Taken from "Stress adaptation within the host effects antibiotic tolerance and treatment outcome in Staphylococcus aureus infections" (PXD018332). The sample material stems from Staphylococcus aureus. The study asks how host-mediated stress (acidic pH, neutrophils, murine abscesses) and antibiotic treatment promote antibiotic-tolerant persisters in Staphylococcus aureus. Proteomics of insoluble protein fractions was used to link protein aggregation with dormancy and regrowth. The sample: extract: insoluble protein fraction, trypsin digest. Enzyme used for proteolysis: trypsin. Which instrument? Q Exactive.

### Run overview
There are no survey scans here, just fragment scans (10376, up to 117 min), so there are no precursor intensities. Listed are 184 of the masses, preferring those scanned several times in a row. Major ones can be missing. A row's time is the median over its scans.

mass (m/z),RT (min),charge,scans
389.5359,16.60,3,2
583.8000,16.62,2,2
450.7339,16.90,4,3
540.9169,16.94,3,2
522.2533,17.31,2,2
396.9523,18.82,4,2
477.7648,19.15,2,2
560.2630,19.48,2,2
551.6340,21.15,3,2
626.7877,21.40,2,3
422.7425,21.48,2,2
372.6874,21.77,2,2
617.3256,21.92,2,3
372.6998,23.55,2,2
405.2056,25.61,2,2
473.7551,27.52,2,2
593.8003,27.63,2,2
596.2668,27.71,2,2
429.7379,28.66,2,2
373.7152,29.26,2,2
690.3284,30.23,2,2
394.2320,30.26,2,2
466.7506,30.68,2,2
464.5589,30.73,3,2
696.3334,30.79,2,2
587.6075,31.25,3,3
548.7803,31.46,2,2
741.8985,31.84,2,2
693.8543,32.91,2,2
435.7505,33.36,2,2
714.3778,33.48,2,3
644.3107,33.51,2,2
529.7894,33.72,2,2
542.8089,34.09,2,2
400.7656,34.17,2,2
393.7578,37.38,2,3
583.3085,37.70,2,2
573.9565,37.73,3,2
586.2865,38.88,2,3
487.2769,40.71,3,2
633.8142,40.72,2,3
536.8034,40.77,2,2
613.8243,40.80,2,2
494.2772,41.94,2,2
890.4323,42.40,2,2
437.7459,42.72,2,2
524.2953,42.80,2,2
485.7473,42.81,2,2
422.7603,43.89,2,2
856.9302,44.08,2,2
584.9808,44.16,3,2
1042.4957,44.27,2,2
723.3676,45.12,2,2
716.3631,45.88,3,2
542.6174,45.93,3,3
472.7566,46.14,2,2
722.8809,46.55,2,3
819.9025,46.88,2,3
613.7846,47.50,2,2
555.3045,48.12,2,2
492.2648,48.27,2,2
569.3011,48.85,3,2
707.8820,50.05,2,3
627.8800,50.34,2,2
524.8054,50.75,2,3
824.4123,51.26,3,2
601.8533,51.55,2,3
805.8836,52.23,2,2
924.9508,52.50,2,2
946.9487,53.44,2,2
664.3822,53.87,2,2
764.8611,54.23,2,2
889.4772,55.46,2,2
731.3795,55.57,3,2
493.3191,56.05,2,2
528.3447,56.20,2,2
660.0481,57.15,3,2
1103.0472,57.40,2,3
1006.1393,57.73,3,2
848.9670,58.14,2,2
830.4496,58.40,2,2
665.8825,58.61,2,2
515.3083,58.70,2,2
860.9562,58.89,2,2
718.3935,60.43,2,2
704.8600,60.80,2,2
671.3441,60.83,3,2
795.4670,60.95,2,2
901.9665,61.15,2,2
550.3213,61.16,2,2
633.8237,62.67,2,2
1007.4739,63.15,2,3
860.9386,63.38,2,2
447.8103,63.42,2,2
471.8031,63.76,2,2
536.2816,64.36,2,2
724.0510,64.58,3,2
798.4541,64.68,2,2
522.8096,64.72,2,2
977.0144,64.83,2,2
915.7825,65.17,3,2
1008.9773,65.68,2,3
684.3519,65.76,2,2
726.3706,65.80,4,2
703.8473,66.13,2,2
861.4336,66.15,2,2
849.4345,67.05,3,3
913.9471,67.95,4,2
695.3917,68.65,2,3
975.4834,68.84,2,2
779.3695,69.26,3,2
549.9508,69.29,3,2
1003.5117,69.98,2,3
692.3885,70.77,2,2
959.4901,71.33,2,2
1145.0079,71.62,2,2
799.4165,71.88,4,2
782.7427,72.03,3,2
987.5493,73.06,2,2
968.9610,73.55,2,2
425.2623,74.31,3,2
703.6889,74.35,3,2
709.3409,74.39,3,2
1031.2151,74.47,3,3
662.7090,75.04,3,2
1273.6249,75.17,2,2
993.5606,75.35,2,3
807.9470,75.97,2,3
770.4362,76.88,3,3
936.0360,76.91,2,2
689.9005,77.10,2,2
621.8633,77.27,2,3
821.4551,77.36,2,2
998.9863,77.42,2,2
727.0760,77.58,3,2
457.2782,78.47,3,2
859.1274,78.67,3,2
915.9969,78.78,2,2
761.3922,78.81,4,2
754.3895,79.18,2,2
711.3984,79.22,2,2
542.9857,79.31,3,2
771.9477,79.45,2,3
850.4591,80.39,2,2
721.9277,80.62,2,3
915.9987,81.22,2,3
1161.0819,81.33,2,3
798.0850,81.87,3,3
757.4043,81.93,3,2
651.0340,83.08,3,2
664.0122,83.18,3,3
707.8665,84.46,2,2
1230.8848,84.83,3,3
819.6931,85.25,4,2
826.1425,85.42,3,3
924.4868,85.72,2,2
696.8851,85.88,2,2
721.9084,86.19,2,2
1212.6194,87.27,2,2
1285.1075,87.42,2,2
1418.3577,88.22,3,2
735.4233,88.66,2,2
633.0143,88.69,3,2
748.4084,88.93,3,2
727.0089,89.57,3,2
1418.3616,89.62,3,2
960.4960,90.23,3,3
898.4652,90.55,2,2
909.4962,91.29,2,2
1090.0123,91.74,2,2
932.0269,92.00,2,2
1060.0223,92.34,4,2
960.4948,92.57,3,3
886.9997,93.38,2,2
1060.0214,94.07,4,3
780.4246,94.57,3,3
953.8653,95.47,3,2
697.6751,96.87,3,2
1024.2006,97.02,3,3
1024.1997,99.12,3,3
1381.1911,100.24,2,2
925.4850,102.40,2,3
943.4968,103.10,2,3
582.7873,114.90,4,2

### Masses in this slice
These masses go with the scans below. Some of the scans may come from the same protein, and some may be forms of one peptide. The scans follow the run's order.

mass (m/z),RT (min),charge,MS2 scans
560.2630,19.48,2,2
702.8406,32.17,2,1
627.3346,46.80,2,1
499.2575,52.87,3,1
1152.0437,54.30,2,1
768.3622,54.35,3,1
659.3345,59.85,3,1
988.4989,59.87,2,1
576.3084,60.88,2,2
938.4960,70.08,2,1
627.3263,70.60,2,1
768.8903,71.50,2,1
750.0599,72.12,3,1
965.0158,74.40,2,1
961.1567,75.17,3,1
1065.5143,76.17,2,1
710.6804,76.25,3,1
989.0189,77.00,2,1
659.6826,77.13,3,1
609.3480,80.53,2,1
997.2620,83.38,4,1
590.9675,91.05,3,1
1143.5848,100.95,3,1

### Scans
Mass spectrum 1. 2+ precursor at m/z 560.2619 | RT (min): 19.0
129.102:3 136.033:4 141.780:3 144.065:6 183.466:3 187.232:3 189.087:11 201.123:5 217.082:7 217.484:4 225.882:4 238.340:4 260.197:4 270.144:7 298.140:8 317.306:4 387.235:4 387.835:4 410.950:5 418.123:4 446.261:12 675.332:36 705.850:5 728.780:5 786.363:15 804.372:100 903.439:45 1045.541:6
Proposed peptide: DTVENDGEIK (prob. 0.99)
Protein: Aspartate--tRNA ligase (aspS, P67014)
Annotated peaks: 260.197 [y2], 446.261 [y4], 675.332 [y6], 804.372 [y7], 903.439 [y8], 217.082 [b2], 129.102 [y1-H2O], 786.363 [y7-H2O], 298.140 [b3-H2O], 189.087 [a2], 201.123 [internal TV]

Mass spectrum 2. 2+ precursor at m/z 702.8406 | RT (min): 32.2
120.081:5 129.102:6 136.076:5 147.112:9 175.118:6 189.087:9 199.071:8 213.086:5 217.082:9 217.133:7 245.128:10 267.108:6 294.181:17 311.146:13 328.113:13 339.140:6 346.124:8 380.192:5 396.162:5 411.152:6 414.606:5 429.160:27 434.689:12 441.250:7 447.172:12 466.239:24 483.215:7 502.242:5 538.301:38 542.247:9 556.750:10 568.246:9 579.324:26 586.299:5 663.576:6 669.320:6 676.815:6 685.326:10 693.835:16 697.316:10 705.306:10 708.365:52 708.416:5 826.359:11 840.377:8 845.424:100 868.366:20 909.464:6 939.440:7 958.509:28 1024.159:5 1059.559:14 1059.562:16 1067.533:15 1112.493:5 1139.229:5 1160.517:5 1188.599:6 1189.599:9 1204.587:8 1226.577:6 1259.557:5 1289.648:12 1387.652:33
Proposed peptide: DTETLHEIYQR (prob. 0.99)
Protein: DNA polymerase III PolC-type (polC, P63981)
Annotated peaks: 175.118 [y1], 466.239 [y3], 579.324 [y4], 708.365 [y5], 845.424 [y6], 958.509 [y7], 1059.559 [y8], 1188.599 [y9], 1289.648 [y10], 217.082 [b2], 346.124 [b3], 447.172 [b4], 697.316 [b6], 826.359 [b7], 939.440 [b8], 199.071 [b2-H2O], 328.113 [b3-H2O], 429.160 [b4-H2O], 542.247 [b5-H2O], 189.087 [a2], 669.320 [a6], 693.835 [prec-H2O++], 267.108 [internal HE], 380.192 [internal LHE], 136.076 [Y immonium], 1189.599 [y9 13C]

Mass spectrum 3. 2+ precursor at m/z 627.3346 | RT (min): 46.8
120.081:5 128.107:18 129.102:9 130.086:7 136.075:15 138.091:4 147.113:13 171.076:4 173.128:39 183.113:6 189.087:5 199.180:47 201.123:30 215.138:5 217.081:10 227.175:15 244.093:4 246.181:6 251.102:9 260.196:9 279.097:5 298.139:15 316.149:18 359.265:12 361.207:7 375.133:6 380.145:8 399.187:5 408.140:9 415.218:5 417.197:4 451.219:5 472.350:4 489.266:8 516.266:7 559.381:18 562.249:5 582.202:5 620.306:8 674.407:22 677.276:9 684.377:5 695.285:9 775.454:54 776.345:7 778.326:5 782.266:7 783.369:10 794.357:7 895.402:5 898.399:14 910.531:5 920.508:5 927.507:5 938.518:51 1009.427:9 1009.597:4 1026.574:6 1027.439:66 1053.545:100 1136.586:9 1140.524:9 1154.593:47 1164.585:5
Proposed peptide: VTDYTDSLVLK (prob. 0.99)
Protein: DNA polymerase III PolC-type (polC, P63981)
Annotated peaks: 147.113 [y1], 260.196 [y2], 359.265 [y3], 472.350 [y4], 559.381 [y5], 674.407 [y6], 775.454 [y7], 938.518 [y8], 1053.545 [y9], 1154.593 [y10], 201.123 [b2], 316.149 [b3], 695.285 [b6], 895.402 [b8], 129.102 [y1-H2O], 130.086 [y1-NH3], 920.508 [y8-H2O], 1136.586 [y10-H2O], 183.113 [b2-H2O], 298.139 [b3-H2O], 562.249 [b5-H2O], 677.276 [b6-H2O], 173.128 [a2], 189.087 [internal TD-CO], 217.081 [internal TD], 251.102 [internal DY-CO], 279.097 [internal DY], 380.145 [internal TDY], 415.218 [internal DSLV], 417.197 [internal TDSL], 136.075 [Y immonium]

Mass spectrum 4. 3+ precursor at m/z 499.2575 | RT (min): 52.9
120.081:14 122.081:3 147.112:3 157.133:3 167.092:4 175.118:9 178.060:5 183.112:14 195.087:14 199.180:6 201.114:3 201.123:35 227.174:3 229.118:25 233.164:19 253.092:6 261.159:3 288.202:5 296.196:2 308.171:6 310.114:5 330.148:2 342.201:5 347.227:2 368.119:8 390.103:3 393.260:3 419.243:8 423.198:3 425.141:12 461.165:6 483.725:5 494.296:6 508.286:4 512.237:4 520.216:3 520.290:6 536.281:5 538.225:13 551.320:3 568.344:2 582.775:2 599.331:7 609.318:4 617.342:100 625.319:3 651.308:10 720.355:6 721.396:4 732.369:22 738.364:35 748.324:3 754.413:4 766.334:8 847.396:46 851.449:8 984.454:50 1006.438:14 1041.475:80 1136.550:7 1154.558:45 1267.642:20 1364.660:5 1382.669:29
Proposed peptide: LDILGHDDPTMIR (prob. 0.99)
Protein: DNA polymerase III PolC-type (polC, P63981)
Annotated peaks: 175.118 [y1], 288.202 [y2], 419.243 [y3], 520.290 [y4], 617.342 [y5], 732.369 [y6], 847.396 [y7], 984.454 [y8], 1041.475 [y9], 1154.558 [y10], 1267.642 [y11], 1382.669 [y12], 229.118 [b2], 342.201 [b3], 599.331 [y5-H2O], 483.725 [y8-H2O++], 512.237 [y9-H2O++], 1136.550 [y10-H2O], 625.319 [y11-H2O++], 1364.660 [y12-H2O], 494.296 [b5-H2O], 201.123 [a2], 167.092 [internal GH-CO], 195.087 [internal GH], 199.180 [internal IL-CO], 227.174 [internal IL], 253.092 [internal HD], 308.171 [internal LGH], 310.114 [internal GHD], 330.148 [internal PTM], 368.119 [internal HDD], 423.198 [internal LGHD], 425.141 [internal GHDD]

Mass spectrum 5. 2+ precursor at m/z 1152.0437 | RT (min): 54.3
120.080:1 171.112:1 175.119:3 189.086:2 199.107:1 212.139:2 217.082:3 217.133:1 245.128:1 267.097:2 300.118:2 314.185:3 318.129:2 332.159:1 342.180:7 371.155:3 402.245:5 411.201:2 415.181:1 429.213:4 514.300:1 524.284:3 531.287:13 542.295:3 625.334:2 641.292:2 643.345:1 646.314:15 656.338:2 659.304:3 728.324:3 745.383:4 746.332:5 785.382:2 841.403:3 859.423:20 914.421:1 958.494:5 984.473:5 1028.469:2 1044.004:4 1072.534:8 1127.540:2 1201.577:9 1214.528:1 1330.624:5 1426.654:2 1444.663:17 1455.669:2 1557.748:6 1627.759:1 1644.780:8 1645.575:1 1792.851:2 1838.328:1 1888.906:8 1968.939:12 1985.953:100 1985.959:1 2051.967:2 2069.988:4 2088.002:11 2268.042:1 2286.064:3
Proposed peptide: SETPPFSINEENVNVDENIR (prob. 0.99)
Protein: Aspartate--tRNA ligase (aspS, P67014)
Annotated peaks: 175.119 [y1], 402.245 [y3], 531.287 [y4], 646.314 [y5], 745.383 [y6], 958.494 [y8], 1072.534 [y9], 1201.577 [y10], 1330.624 [y11], 1557.748 [y13], 1644.780 [y14], 1888.906 [y16], 1985.959 [y17], 1044.004 [y18++], 217.082 [b2], 318.129 [b3], 415.181 [b4], 659.304 [b6], 746.332 [b7], 859.423 [b8], 1444.663 [b13], 1627.759 [y14-NH3], 1968.939 [y17-NH3], 984.473 [y17-H2O++], 2069.988 [y18-NH3], 300.118 [b3-H2O], 641.292 [b6-H2O], 728.324 [b7-H2O], 841.403 [b8-H2O], 1214.528 [b11-NH3], 1426.654 [b13-H2O], 189.086 [a2], 171.112 [internal TP-CO], 199.107 [internal TP], 217.133 [internal PF-CO], 245.128 [internal PF], 332.159 [internal PFS], 342.180 [internal PPF], 429.213 [internal PPFS], 542.295 [internal PPFSI], 656.338 [internal PPFSIN], 120.080 [F immonium]

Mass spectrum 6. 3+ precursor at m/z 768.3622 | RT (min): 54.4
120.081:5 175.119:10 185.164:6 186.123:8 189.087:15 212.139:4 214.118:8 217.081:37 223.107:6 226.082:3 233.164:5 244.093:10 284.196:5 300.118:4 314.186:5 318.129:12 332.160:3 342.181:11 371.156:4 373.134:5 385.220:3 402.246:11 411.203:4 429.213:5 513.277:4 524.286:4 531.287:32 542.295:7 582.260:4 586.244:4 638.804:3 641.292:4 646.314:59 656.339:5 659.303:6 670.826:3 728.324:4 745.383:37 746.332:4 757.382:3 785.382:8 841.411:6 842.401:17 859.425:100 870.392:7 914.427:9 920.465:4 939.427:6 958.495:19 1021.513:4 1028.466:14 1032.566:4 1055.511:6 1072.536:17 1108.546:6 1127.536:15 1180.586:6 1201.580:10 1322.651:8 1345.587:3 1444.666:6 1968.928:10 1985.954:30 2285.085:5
Same neutral mass as scan 5, at another charge and at about the same time. Shared peaks include scan 5's y3, y4, y5, y6, y8, y9, y10 and y17.
Proposed peptide: SETPPFSINEENVNVDENIR (prob. 0.99)
Protein: Aspartate--tRNA ligase (aspS, P67014)
Annotated peaks: 175.119 [y1], 402.246 [y3], 531.287 [y4], 646.314 [y5], 745.383 [y6], 958.495 [y8], 1072.536 [y9], 1201.580 [y10], 1985.954 [y17], 217.081 [b2], 318.129 [b3], 659.303 [b6], 746.332 [b7], 859.425 [b8], 1345.587 [b12], 1444.666 [b13], 385.220 [y3-NH3], 513.277 [y4-H2O], 842.401 [y7-NH3], 1055.511 [y9-NH3], 1968.928 [y17-NH3], 300.118 [b3-H2O], 641.292 [b6-H2O], 728.324 [b7-H2O], 841.411 [b8-H2O], 189.087 [a2], 186.123 [internal NV-CO], 214.118 [internal NV], 226.082 [internal NE-H2O], 244.093 [internal NE], 332.160 [internal PFS], 342.181 [internal PPF], 373.134 [internal NEE], 429.213 [internal PPFS], 542.295 [internal PPFSI], 656.339 [internal PPFSIN], 120.081 [F immonium]

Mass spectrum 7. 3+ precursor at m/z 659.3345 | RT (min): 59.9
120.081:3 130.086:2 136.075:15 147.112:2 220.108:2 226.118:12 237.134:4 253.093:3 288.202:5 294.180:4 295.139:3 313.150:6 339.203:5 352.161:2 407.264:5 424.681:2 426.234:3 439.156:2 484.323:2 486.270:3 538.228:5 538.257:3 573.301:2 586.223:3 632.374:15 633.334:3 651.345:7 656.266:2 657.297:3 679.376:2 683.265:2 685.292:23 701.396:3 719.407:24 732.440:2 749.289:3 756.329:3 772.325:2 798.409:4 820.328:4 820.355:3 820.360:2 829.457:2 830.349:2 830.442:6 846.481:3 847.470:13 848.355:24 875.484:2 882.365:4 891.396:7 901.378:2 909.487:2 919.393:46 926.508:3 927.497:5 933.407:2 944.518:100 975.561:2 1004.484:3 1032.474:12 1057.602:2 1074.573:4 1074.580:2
Proposed peptide: VHDGEFYALPQSPQLFK (prob. 0.99)
Protein: Aspartate--tRNA ligase (aspS, P67014)
Annotated peaks: 147.112 [y1], 294.180 [y2], 407.264 [y3], 632.374 [y5], 719.407 [y6], 847.470 [y7], 944.518 [y8], 1057.602 [y9], 237.134 [b2], 352.161 [b3], 538.228 [b5], 685.292 [b6], 848.355 [b7], 424.681 [b7++], 919.393 [b8], 1032.474 [b9], 130.086 [y1-NH3], 701.396 [y6-H2O], 829.457 [y7-H2O], 830.442 [y7-NH3], 926.508 [y8-H2O], 927.497 [y8-NH3], 830.349 [b7-H2O], 901.378 [b8-H2O], 657.297 [a6], 820.360 [a7], 891.396 [a8], 1004.484 [a9], 226.118 [internal PQ], 253.093 [internal HD], 295.139 [internal PQS-H2O], 313.150 [internal PQS], 339.203 [internal LPQ], 426.234 [internal LPQS], 439.156 [internal HDGE], 486.270 [internal PQLF], 538.257 [internal PQSPQ], 651.345 [internal PQSPQL], 120.081 [F immonium], 136.075 [Y immonium]

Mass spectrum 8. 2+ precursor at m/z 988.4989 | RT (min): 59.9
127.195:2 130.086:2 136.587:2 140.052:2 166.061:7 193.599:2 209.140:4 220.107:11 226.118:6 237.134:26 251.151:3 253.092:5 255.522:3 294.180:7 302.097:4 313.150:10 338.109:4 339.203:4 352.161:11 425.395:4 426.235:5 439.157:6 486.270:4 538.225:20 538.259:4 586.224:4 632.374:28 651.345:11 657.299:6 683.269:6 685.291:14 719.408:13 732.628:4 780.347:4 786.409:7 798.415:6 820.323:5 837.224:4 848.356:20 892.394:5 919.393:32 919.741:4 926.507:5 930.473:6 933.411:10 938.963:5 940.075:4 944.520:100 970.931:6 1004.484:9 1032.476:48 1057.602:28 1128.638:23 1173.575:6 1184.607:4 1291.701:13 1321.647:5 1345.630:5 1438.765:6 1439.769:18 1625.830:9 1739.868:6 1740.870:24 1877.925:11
Same neutral mass as scan 7, in a different charge state and at about the same time. The peaks in common include scan 7's b7, b8, b9, y2, y5, y6, y8 and y9.
Proposed peptide: VHDGEFYALPQSPQLFK (prob. 0.99)
Protein: Aspartate--tRNA ligase (aspS, P67014)
Annotated peaks: 294.180 [y2], 632.374 [y5], 719.408 [y6], 944.520 [y8], 1057.602 [y9], 1128.638 [y10], 1291.701 [y11], 1438.765 [y12], 1739.868 [y15], 938.963 [y16++], 237.134 [b2], 352.161 [b3], 538.225 [b5], 685.291 [b6], 848.356 [b7], 919.393 [b8], 1032.476 [b9], 130.086 [y1-NH3], 926.507 [y8-H2O], 209.140 [a2], 657.299 [a6], 1004.484 [a9], 226.118 [internal PQ], 253.092 [internal HD], 302.097 [internal DGE], 313.150 [internal PQS], 339.203 [internal LPQ], 426.235 [internal LPQS], 439.157 [internal HDGE], 486.270 [internal PQLF], 538.259 [internal PQSPQ], 651.345 [internal PQSPQL]

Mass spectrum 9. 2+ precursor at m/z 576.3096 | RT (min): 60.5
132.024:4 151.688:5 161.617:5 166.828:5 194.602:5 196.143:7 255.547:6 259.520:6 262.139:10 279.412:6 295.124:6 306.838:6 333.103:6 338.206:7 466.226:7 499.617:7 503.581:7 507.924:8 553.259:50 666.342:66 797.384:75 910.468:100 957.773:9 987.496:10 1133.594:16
Proposed peptide: QLLMISGFDK (prob. 0.99)
Protein: Aspartate--tRNA ligase (aspS, P67014)
Annotated peaks: 262.139 [y2], 466.226 [y4], 553.259 [y5], 666.342 [y6], 797.384 [y7], 910.468 [y8], 338.206 [b3-NH3], 987.496 [b9-H2O]

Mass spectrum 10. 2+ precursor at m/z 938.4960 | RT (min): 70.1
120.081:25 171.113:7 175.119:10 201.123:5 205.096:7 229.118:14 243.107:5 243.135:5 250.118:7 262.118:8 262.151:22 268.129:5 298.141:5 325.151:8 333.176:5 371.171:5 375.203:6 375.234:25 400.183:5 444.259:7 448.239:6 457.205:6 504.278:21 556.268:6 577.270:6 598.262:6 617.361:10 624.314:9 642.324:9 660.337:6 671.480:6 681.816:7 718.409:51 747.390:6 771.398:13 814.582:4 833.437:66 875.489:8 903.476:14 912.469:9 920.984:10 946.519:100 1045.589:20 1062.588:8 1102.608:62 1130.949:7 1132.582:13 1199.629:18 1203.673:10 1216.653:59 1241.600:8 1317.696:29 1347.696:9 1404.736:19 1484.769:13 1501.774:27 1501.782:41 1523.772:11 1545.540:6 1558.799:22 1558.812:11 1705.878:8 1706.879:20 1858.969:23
Proposed peptide: LGFGPSTNGVIDTLELSR (prob. 0.99)
Protein: DNA polymerase III PolC-type (polC, P63981)
Annotated peaks: 175.119 [y1], 262.151 [y2], 375.234 [y3], 504.278 [y4], 617.361 [y5], 718.409 [y6], 833.437 [y7], 946.519 [y8], 1045.589 [y9], 1102.608 [y10], 1216.653 [y11], 1317.696 [y12], 1404.736 [y13], 1501.782 [y14], 1558.812 [y15], 1705.878 [y16], 171.113 [b2], 375.203 [b4], 660.337 [b7], 1199.629 [y11-NH3], 1484.769 [y14-NH3], 771.398 [y15-NH3++], 642.324 [b7-H2O], 201.123 [internal LS], 205.096 [internal GF], 229.118 [internal ID], 243.135 [internal LE], 262.118 [internal GFG], 400.183 [internal PSTN], 457.205 [internal PSTNG], 120.081 [F immonium]

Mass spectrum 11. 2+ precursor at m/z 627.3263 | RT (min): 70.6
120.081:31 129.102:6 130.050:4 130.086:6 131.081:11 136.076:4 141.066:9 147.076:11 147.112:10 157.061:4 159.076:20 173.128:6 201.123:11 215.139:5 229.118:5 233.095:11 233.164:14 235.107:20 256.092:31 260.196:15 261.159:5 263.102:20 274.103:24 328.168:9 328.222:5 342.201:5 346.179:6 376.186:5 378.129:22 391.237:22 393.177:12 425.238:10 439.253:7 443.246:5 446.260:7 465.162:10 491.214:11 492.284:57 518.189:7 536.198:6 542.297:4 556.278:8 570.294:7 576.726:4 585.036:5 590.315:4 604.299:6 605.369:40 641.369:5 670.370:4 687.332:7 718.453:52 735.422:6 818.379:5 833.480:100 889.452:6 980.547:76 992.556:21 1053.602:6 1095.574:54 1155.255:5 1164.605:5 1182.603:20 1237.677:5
Proposed peptide: ASDFDLITMIK (prob. 0.99)
Protein: DNA polymerase III PolC-type (polC, P63981)
Annotated peaks: 147.112 [y1], 260.196 [y2], 391.237 [y3], 492.284 [y4], 605.369 [y5], 718.453 [y6], 833.480 [y7], 980.547 [y8], 1095.574 [y9], 1182.603 [y10], 159.076 [b2], 274.103 [b3], 536.198 [b5], 129.102 [y1-H2O], 130.086 [y1-NH3], 1164.605 [y10-H2O], 141.066 [b2-H2O], 256.092 [b3-H2O], 518.189 [b5-H2O], 131.081 [a2], 201.123 [internal DL-CO], 215.139 [internal IT], 229.118 [internal DL], 233.095 [internal TM], 235.107 [internal DF-CO], 263.102 [internal DF], 328.168 [internal ITM-H2O], 328.222 [internal LIT], 342.201 [internal DLI], 346.179 [internal ITM], 376.186 [internal FDL], 378.129 [internal DFD], 443.246 [internal DLIT], 465.162 [internal SDFD], 491.214 [internal DFDL], 120.081 [F immonium]

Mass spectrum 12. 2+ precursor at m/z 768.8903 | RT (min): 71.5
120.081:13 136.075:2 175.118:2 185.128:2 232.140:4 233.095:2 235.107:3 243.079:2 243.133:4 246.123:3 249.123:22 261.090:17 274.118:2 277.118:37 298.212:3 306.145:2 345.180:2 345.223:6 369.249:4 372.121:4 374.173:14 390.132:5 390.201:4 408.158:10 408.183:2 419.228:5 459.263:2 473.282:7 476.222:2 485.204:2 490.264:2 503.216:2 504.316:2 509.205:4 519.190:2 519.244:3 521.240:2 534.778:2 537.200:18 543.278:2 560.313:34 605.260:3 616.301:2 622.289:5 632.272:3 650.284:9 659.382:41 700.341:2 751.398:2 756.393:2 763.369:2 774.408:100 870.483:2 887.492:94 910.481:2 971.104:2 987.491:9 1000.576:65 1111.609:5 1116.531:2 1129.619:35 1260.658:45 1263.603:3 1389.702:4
Proposed peptide: FEMELIDVSQLGR (prob. 0.99)
Protein: Aspartate--tRNA ligase (aspS, P67014)
Annotated peaks: 175.118 [y1], 232.140 [y2], 345.223 [y3], 473.282 [y4], 560.313 [y5], 659.382 [y6], 774.408 [y7], 887.492 [y8], 1000.576 [y9], 1129.619 [y10], 1260.658 [y11], 1389.702 [y12], 277.118 [b2], 408.158 [b3], 537.200 [b4], 650.284 [b5], 763.369 [b6], 756.393 [y7-H2O], 1111.609 [y10-H2O], 519.190 [b4-H2O], 632.272 [b5-H2O], 249.123 [a2], 509.205 [a4], 622.289 [a5], 233.095 [internal EM-CO], 243.079 [internal EM-H2O], 243.133 [internal EL], 261.090 [internal EM], 372.121 [internal EME-H2O], 374.173 [internal MEL], 390.132 [internal EME], 503.216 [internal EMEL], 120.081 [F immonium]

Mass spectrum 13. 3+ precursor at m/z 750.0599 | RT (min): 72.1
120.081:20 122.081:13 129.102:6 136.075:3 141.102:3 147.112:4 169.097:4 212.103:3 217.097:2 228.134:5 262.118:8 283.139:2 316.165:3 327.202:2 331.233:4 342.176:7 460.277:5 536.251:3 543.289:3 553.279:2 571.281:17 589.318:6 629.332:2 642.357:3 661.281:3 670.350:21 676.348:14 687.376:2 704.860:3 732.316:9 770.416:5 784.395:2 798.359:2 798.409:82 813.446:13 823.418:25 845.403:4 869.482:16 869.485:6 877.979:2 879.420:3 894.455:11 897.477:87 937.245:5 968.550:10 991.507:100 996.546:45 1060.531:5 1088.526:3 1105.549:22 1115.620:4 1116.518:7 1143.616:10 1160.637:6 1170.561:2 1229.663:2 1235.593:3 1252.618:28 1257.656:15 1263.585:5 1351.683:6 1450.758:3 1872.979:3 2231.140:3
Proposed peptide: DREGIVQVVFNPAFSEEALK (prob. 0.99)
Protein: Aspartate--tRNA ligase (aspS, P67014)
Annotated peaks: 147.112 [y1], 331.233 [y3], 460.277 [y4], 589.318 [y5], 676.348 [y6], 823.418 [y7], 894.455 [y8], 991.507 [y9], 1105.549 [y10], 553.279 [y10++], 1252.618 [y11], 1351.683 [y12], 1450.758 [y13], 571.281 [b5], 670.350 [b6], 798.409 [b7], 897.477 [b8], 996.546 [b9], 1143.616 [b10], 1257.656 [b11], 629.332 [b11++], 129.102 [y1-H2O], 1088.526 [y10-NH3], 1235.593 [y11-NH3], 704.860 [b13-NH3++], 543.289 [a5], 642.357 [a6], 770.416 [a7], 869.482 [a8], 968.550 [a9], 1115.620 [a10], 1229.663 [a11], 141.102 [internal PA-CO], 169.097 [internal PA], 212.103 [internal NP], 228.134 [internal VQ], 262.118 [internal FN], 283.139 [internal NPA], 316.165 [internal PAF], 327.202 [internal VQV], 661.281 [internal PAFSEE], 120.081 [F immonium]

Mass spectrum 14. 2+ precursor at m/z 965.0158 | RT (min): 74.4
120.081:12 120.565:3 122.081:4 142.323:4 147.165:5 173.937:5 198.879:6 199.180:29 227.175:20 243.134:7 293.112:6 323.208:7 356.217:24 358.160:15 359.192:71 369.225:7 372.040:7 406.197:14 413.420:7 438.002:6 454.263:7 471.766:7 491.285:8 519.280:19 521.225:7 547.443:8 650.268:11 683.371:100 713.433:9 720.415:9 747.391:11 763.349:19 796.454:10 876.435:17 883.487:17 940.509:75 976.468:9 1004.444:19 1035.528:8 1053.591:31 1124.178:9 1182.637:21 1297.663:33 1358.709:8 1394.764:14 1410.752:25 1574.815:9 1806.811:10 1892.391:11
Proposed peptide: IIEYLDELGSLPNLPDK (prob. 0.99)
Protein: DNA polymerase III PolC-type (polC, P63981)
Annotated peaks: 359.192 [y3], 683.371 [y6], 796.454 [y7], 883.487 [y8], 940.509 [y9], 1053.591 [y10], 1182.637 [y11], 1297.663 [y12], 1410.752 [y13], 227.175 [b2], 356.217 [b3], 519.280 [b4], 747.391 [b6], 876.435 [b7], 454.263 [y4-H2O], 199.180 [a2], 491.285 [a4], 243.134 [internal IE], 293.112 [internal EY], 358.160 [internal LDE], 406.197 [internal IEY], 521.225 [internal EYLD]

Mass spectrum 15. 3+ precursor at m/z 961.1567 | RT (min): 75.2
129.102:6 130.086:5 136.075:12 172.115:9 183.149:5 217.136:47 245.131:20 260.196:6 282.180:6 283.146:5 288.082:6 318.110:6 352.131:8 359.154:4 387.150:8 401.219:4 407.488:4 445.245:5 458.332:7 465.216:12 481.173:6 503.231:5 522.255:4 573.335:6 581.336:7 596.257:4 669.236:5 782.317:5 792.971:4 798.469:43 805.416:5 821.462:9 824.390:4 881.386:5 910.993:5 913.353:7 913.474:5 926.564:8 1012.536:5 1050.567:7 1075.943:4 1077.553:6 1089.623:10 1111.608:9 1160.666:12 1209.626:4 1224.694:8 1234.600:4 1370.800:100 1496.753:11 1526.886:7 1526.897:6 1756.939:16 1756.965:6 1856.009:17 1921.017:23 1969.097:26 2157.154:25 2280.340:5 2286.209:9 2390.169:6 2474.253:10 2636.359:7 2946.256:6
Proposed peptide: MIYGMEGMLVDDGVPIAYKPQDVVLK (prob. 0.99)
Protein: DNA polymerase III PolC-type (polC, P63981)
Annotated peaks: 260.196 [y2], 458.332 [y4], 798.469 [y7], 926.564 [y8], 1089.623 [y9], 1160.666 [y10], 1370.800 [y12], 1526.897 [y14], 821.462 [y15++], 1756.939 [y16], 1856.009 [y17], 1969.097 [y18], 1050.567 [y19++], 2157.154 [y20], 2286.209 [y21], 2474.253 [y23], 245.131 [b2], 465.216 [b4], 596.257 [b5], 782.317 [b7], 913.353 [b8], 129.102 [y1-H2O], 130.086 [y1-NH3], 217.136 [a2], 282.180 [internal PIA], 288.082 [internal DDG], 318.110 [internal GME], 352.131 [internal YGM], 387.150 [internal VDDG], 401.219 [internal GMLV], 445.245 [internal PIAY], 481.173 [internal YGME], 573.335 [internal PIAYK], 136.075 [Y immonium]

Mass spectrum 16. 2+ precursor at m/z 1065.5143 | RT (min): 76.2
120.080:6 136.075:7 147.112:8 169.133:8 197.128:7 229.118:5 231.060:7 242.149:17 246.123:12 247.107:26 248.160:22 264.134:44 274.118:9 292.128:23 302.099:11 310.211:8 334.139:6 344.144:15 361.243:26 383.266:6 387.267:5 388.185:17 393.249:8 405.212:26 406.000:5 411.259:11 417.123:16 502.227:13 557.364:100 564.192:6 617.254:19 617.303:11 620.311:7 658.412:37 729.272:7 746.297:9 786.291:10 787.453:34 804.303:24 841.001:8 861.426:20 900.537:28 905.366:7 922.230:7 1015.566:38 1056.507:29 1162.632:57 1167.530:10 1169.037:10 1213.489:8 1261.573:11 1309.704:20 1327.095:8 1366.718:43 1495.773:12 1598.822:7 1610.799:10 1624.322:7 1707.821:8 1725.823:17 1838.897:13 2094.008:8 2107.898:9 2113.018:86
Proposed peptide: QYLDDEGFFDIETPVLTK (prob. 0.99)
Protein: Aspartate--tRNA ligase (aspS, P67014)
Annotated peaks: 147.112 [y1], 248.160 [y2], 361.243 [y3], 557.364 [y5], 658.412 [y6], 787.453 [y7], 900.537 [y8], 1015.566 [y9], 1162.632 [y10], 1309.704 [y11], 1366.718 [y12], 1495.773 [y13], 1610.799 [y14], 1725.823 [y15], 1838.897 [y16], 292.128 [b2], 405.212 [b3], 1707.821 [y15-H2O], 274.118 [b2-H2O], 388.185 [b3-NH3], 502.227 [b4-H2O], 617.254 [b5-H2O], 746.297 [b6-H2O], 804.303 [b7-NH3], 264.134 [a2], 1056.507 [prec-H2O++], 169.133 [internal PV-CO], 197.128 [internal PV], 229.118 [internal LD], 231.060 [internal DD], 302.099 [internal DEG], 310.211 [internal PVL], 334.139 [internal EGF], 344.144 [internal LDD], 411.259 [internal TPVL], 417.123 [internal DDEG], 120.080 [F immonium], 136.075 [Y immonium]

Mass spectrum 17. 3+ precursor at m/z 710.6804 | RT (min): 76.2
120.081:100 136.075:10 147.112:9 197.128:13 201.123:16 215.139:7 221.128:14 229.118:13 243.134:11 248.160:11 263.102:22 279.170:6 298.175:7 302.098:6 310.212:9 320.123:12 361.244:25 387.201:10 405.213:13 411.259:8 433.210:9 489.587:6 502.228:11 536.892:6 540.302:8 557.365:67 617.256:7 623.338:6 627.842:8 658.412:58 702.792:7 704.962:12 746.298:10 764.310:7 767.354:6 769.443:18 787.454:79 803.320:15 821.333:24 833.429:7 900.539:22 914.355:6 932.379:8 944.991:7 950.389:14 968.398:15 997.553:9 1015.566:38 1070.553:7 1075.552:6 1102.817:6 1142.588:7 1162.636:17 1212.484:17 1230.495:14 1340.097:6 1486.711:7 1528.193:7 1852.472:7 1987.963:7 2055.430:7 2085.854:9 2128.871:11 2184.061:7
Same neutral mass as scan 16, in a different charge state and at about the same time. The peaks in common include scan 16's y2, y3, y5, y6, y7, y8, y9 and y10.
Proposed peptide: QYLDDEGFFDIETPVLTK (prob. 0.99)
Protein: Aspartate--tRNA ligase (aspS, P67014)
Annotated peaks: 147.112 [y1], 248.160 [y2], 361.244 [y3], 557.365 [y5], 658.412 [y6], 787.454 [y7], 900.539 [y8], 1015.566 [y9], 1162.636 [y10], 405.213 [b3], 764.310 [b6], 821.333 [b7], 968.398 [b8], 1230.495 [b10], 769.443 [y7-H2O], 997.553 [y9-H2O], 387.201 [b3-H2O], 502.228 [b4-H2O], 617.256 [b5-H2O], 746.298 [b6-H2O], 803.320 [b7-H2O], 950.389 [b8-H2O], 1212.484 [b10-H2O], 197.128 [internal PV], 201.123 [internal LD-CO], 215.139 [internal LT], 229.118 [internal LD], 243.134 [internal IE], 263.102 [internal FD], 298.175 [internal TPV], 302.098 [internal DEG], 310.212 [internal PVL], 411.259 [internal TPVL], 120.081 [F immonium], 136.075 [Y immonium]

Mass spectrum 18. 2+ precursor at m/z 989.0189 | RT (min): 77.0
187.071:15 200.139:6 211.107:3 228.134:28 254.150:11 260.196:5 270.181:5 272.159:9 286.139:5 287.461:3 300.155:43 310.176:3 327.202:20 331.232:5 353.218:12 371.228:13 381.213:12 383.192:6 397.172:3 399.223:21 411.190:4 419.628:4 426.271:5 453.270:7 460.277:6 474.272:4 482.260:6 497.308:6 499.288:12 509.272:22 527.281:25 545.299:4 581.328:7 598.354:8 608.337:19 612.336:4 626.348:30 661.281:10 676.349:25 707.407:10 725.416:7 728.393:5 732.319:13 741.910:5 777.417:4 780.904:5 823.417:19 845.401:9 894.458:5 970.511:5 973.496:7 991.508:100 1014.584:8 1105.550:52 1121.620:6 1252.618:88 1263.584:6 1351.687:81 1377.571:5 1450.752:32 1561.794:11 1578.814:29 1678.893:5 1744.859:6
Against scan 13, the neutral mass is about 271.13 Da lighter. Shared peaks include that scan's y6, y7, y8, y9, y10, y11, y12 and y13. Moved by the same mass: that scan's b5 to 300.155 (b3 here), b6 to 399.223 (b4 here), b7 to 527.281 (b5 here), b8 to 626.348 (b6 here), b9 to 725.416 (b7 here).
Proposed peptide: EGIVQVVFNPAFSEEALK (prob. 0.99)
Protein: Aspartate--tRNA ligase (aspS, P67014)
Annotated peaks: 260.196 [y2], 331.232 [y3], 460.277 [y4], 676.349 [y6], 823.417 [y7], 894.458 [y8], 991.508 [y9], 1105.550 [y10], 1252.618 [y11], 1351.687 [y12], 1450.752 [y13], 1578.814 [y14], 187.071 [b2], 300.155 [b3], 399.223 [b4], 527.281 [b5], 626.348 [b6], 725.416 [b7], 973.496 [y9-H2O], 1561.794 [y14-NH3], 780.904 [y14-H2O++], 381.213 [b4-H2O], 509.272 [b5-H2O], 608.337 [b6-H2O], 707.407 [b7-H2O], 272.159 [a3], 371.228 [a4], 499.288 [a5], 598.354 [a6], 200.139 [internal VQ-CO], 228.134 [internal VQ], 270.181 [internal GIV], 327.202 [internal VQV], 426.271 [internal VQVV], 474.272 [internal QVVF], 661.281 [internal PAFSEE]

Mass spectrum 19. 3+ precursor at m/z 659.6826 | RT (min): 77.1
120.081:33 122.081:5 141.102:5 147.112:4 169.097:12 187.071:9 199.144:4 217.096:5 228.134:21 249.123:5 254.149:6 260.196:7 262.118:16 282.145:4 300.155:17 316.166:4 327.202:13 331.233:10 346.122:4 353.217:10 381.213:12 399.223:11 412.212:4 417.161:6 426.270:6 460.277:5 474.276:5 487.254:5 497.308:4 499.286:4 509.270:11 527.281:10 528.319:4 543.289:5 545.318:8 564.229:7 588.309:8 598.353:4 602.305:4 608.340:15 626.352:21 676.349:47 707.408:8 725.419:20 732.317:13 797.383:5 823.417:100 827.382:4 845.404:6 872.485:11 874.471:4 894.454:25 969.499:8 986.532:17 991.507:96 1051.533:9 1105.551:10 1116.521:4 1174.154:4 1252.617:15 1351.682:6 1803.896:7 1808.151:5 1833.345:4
The same neutral mass as scan 18, at another charge and at about the same time. The peaks in common include scan 18's y4, y6, y7, y8, y9, y10, y11 and y12.
Proposed peptide: EGIVQVVFNPAFSEEALK (prob. 0.99)
Protein: Aspartate--tRNA ligase (aspS, P67014)
Annotated peaks: 147.112 [y1], 260.196 [y2], 331.233 [y3], 460.277 [y4], 676.349 [y6], 823.417 [y7], 412.212 [y7++], 894.454 [y8], 991.507 [y9], 1105.551 [y10], 1252.617 [y11], 1351.682 [y12], 187.071 [b2], 300.155 [b3], 399.223 [b4], 527.281 [b5], 626.352 [b6], 725.419 [b7], 872.485 [b8], 986.532 [b9], 487.254 [y9-H2O++], 282.145 [b3-H2O], 381.213 [b4-H2O], 509.270 [b5-H2O], 608.340 [b6-H2O], 707.408 [b7-H2O], 969.499 [b9-NH3], 499.286 [a5], 598.353 [a6], 141.102 [internal PA-CO], 169.097 [internal PA], 199.144 [internal VV], 228.134 [internal VQ], 262.118 [internal FN], 316.166 [internal PAF], 327.202 [internal VQV], 346.122 [internal SEE], 417.161 [internal SEEA], 426.270 [internal VQVV], 120.081 [F immonium]

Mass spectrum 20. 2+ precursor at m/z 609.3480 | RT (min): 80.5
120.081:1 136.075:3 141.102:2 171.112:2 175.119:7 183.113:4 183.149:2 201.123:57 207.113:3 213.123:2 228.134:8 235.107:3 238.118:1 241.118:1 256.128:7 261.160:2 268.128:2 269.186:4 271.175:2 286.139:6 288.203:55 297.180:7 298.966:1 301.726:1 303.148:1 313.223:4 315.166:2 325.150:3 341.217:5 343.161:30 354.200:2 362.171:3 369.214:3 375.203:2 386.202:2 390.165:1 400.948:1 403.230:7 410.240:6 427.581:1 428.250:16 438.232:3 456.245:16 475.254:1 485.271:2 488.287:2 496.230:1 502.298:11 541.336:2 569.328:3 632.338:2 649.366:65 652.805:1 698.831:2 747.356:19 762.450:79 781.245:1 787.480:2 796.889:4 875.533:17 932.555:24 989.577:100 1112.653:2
Proposed peptide: DLGGLIFVDLR (prob. 0.99)
Protein: Aspartate--tRNA ligase (aspS, P67014)
Annotated peaks: 175.119 [y1], 288.203 [y2], 403.230 [y3], 502.298 [y4], 649.366 [y5], 762.450 [y6], 875.533 [y7], 932.555 [y8], 989.577 [y9], 286.139 [b3], 343.161 [b4], 456.245 [b5], 569.328 [b6], 271.175 [y2-NH3], 386.202 [y3-NH3], 485.271 [y4-NH3], 632.338 [y5-NH3], 268.128 [b3-H2O], 325.150 [b4-H2O], 438.232 [b5-H2O], 201.123 [a2], 315.166 [a4], 428.250 [a5], 541.336 [a6], 171.112 [internal LG], 228.134 [internal LGG], 261.160 [internal IF], 341.217 [internal LGGL], 362.171 [internal FVD], 475.254 [internal IFVD], 120.081 [F immonium]

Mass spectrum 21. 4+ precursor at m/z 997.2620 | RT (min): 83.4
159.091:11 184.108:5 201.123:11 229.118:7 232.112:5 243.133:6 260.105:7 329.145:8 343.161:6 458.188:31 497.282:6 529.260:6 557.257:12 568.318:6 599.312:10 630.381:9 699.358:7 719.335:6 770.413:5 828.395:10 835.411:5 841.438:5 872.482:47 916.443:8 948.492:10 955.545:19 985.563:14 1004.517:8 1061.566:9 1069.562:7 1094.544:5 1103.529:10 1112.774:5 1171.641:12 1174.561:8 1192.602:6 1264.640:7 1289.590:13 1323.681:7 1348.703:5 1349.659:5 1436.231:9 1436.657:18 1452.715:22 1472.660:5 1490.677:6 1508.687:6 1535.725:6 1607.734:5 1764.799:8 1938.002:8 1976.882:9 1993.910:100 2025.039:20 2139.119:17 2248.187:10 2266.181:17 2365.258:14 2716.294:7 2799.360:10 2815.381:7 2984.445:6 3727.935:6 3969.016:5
Proposed peptide: QMLEDTKPTTFSELVQISGLSHGTDVWLGNAQELIK (prob. 0.90)
Protein: DNA polymerase III PolC-type (polC, P63981)
Annotated peaks: 630.381 [y5], 872.482 [y8], 985.563 [y9], 1171.641 [y10], 1938.002 [y18], 2025.039 [y19], 1069.562 [y20++], 2266.181 [y21], 2365.258 [y22], 260.105 [b2], 1508.687 [b13], 2716.294 [b25], 2815.381 [b26], 1004.517 [y19-NH3++], 2248.187 [y21-H2O], 828.395 [b7-H2O], 1490.677 [b13-H2O], 916.443 [b16-NH3++], 1349.659 [b25-H2O++], 2984.445 [b27-NH3], 232.112 [a2], 329.145 [internal AQE], 159.091 [W immonium]
Probably co-isolated: DINDVFDAFQEMAHNVK, charge 2, m/z 996.96; its peaks: 229.118 [b2], 343.161 [b3], 458.188 [b4], 497.282 [y4], 557.257 [b5], 568.318 [y5], 699.358 [y6], 1103.529 [y9], 1174.561 [y10], 1289.590 [y11], 1436.657 [y12], 1535.725 [y13], 1764.799 [y15]

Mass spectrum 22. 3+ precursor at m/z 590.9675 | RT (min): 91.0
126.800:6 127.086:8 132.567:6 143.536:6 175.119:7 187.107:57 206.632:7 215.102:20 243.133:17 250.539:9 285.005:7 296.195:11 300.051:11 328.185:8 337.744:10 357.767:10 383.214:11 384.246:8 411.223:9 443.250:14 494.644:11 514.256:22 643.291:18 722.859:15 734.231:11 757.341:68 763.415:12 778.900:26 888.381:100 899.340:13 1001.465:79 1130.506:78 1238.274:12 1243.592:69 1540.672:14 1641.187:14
Proposed peptide: DVLTVLEIMNEMAHR (prob. 0.99)
Protein: DNA polymerase III PolC-type (polC, P63981)
Annotated peaks: 175.119 [y1], 383.214 [y3], 514.256 [y4], 643.291 [y5], 757.341 [y6], 888.381 [y7], 1001.465 [y8], 1130.506 [y9], 1243.592 [y10], 778.900 [y13++], 215.102 [b2], 328.185 [b3], 411.223 [b4-H2O], 187.107 [a2], 243.133 [internal LE], 443.250 [internal TVLE]

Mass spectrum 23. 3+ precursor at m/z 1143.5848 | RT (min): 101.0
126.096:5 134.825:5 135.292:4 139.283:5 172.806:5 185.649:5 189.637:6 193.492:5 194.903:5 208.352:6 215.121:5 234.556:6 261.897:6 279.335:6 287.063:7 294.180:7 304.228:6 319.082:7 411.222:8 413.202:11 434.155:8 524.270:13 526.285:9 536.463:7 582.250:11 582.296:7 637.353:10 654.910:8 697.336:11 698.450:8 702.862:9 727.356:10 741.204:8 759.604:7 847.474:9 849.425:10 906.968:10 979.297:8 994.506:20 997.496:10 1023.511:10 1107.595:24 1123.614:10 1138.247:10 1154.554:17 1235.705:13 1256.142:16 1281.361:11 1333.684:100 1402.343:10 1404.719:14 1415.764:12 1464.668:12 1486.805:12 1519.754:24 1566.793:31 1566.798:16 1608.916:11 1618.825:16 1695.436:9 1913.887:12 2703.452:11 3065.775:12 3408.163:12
Proposed peptide: LSETIINLTHITDDMLVDAPEIEEVLTEFK (prob. 0.90)
Protein: DNA polymerase III PolC-type (polC, P63981)
Annotated peaks: 294.180 [y2], 524.270 [y4], 637.353 [y5], 994.506 [y8], 1107.595 [y9], 1333.684 [y11], 1404.719 [y12], 702.862 [y12++], 1519.754 [y13], 1618.825 [y14], 1235.705 [b11], 1566.798 [b14], 849.425 [b15++], 413.202 [b4-H2O], 526.285 [b5-H2O], 411.222 [internal APEI], 697.336 [internal PEIEEV]

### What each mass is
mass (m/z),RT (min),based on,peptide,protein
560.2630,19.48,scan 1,DTVENDGEIK,aspS
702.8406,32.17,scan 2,DTETLHEIYQR,polC
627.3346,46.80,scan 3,VTDYTDSLVLK,polC
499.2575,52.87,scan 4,LDILGHDDPTMIR,polC
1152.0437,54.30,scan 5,SETPPFSINEENVNVDENIR,aspS
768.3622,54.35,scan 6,SETPPFSINEENVNVDENIR,aspS
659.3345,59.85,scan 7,VHDGEFYALPQSPQLFK,aspS
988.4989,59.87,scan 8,VHDGEFYALPQSPQLFK,aspS
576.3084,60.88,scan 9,QLLMISGFDK,aspS
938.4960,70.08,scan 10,LGFGPSTNGVIDTLELSR,polC
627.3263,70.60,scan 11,ASDFDLITMIK,polC
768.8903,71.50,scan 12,FEMELIDVSQLGR,aspS
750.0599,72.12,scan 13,DREGIVQVVFNPAFSEEALK,aspS
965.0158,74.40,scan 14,IIEYLDELGSLPNLPDK,polC
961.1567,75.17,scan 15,MIYGMEGMLVDDGVPIAYKPQDVVLK,polC
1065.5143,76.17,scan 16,QYLDDEGFFDIETPVLTK,aspS
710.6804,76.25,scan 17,QYLDDEGFFDIETPVLTK,aspS
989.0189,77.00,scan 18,EGIVQVVFNPAFSEEALK,aspS
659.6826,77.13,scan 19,EGIVQVVFNPAFSEEALK,aspS
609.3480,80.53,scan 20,DLGGLIFVDLR,aspS
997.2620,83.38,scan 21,QMLEDTKPTTFSELVQISGLSHGTDVWLGNAQELIK,polC
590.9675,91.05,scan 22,DVLTVLEIMNEMAHR,polC
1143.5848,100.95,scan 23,LSETIINLTHITDDMLVDAPEIEEVLTEFK,polC

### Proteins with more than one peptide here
- Scans 1, 5, 6, 7, 8, 9, 12, 13, 16, 17, 18, 19 and 20: 9 peptides of Aspartate--tRNA ligase (aspS, P67014). These scans cover residues 31-61, 108-127, 156-173, 188-214, 295-307 and 316-325 of its 588 residues.
- Scans 2, 3, 4, 10, 11, 14, 15, 21, 22 and 23: 10 peptides of DNA polymerase III PolC-type (polC, P63981). These scans cover residues 265-275, 393-418, 466-495, 522-539, 709-719, 1089-1101, 1157-1192, 1298-1308, 1333-1347 and 1414-1430 of its 1438 residues.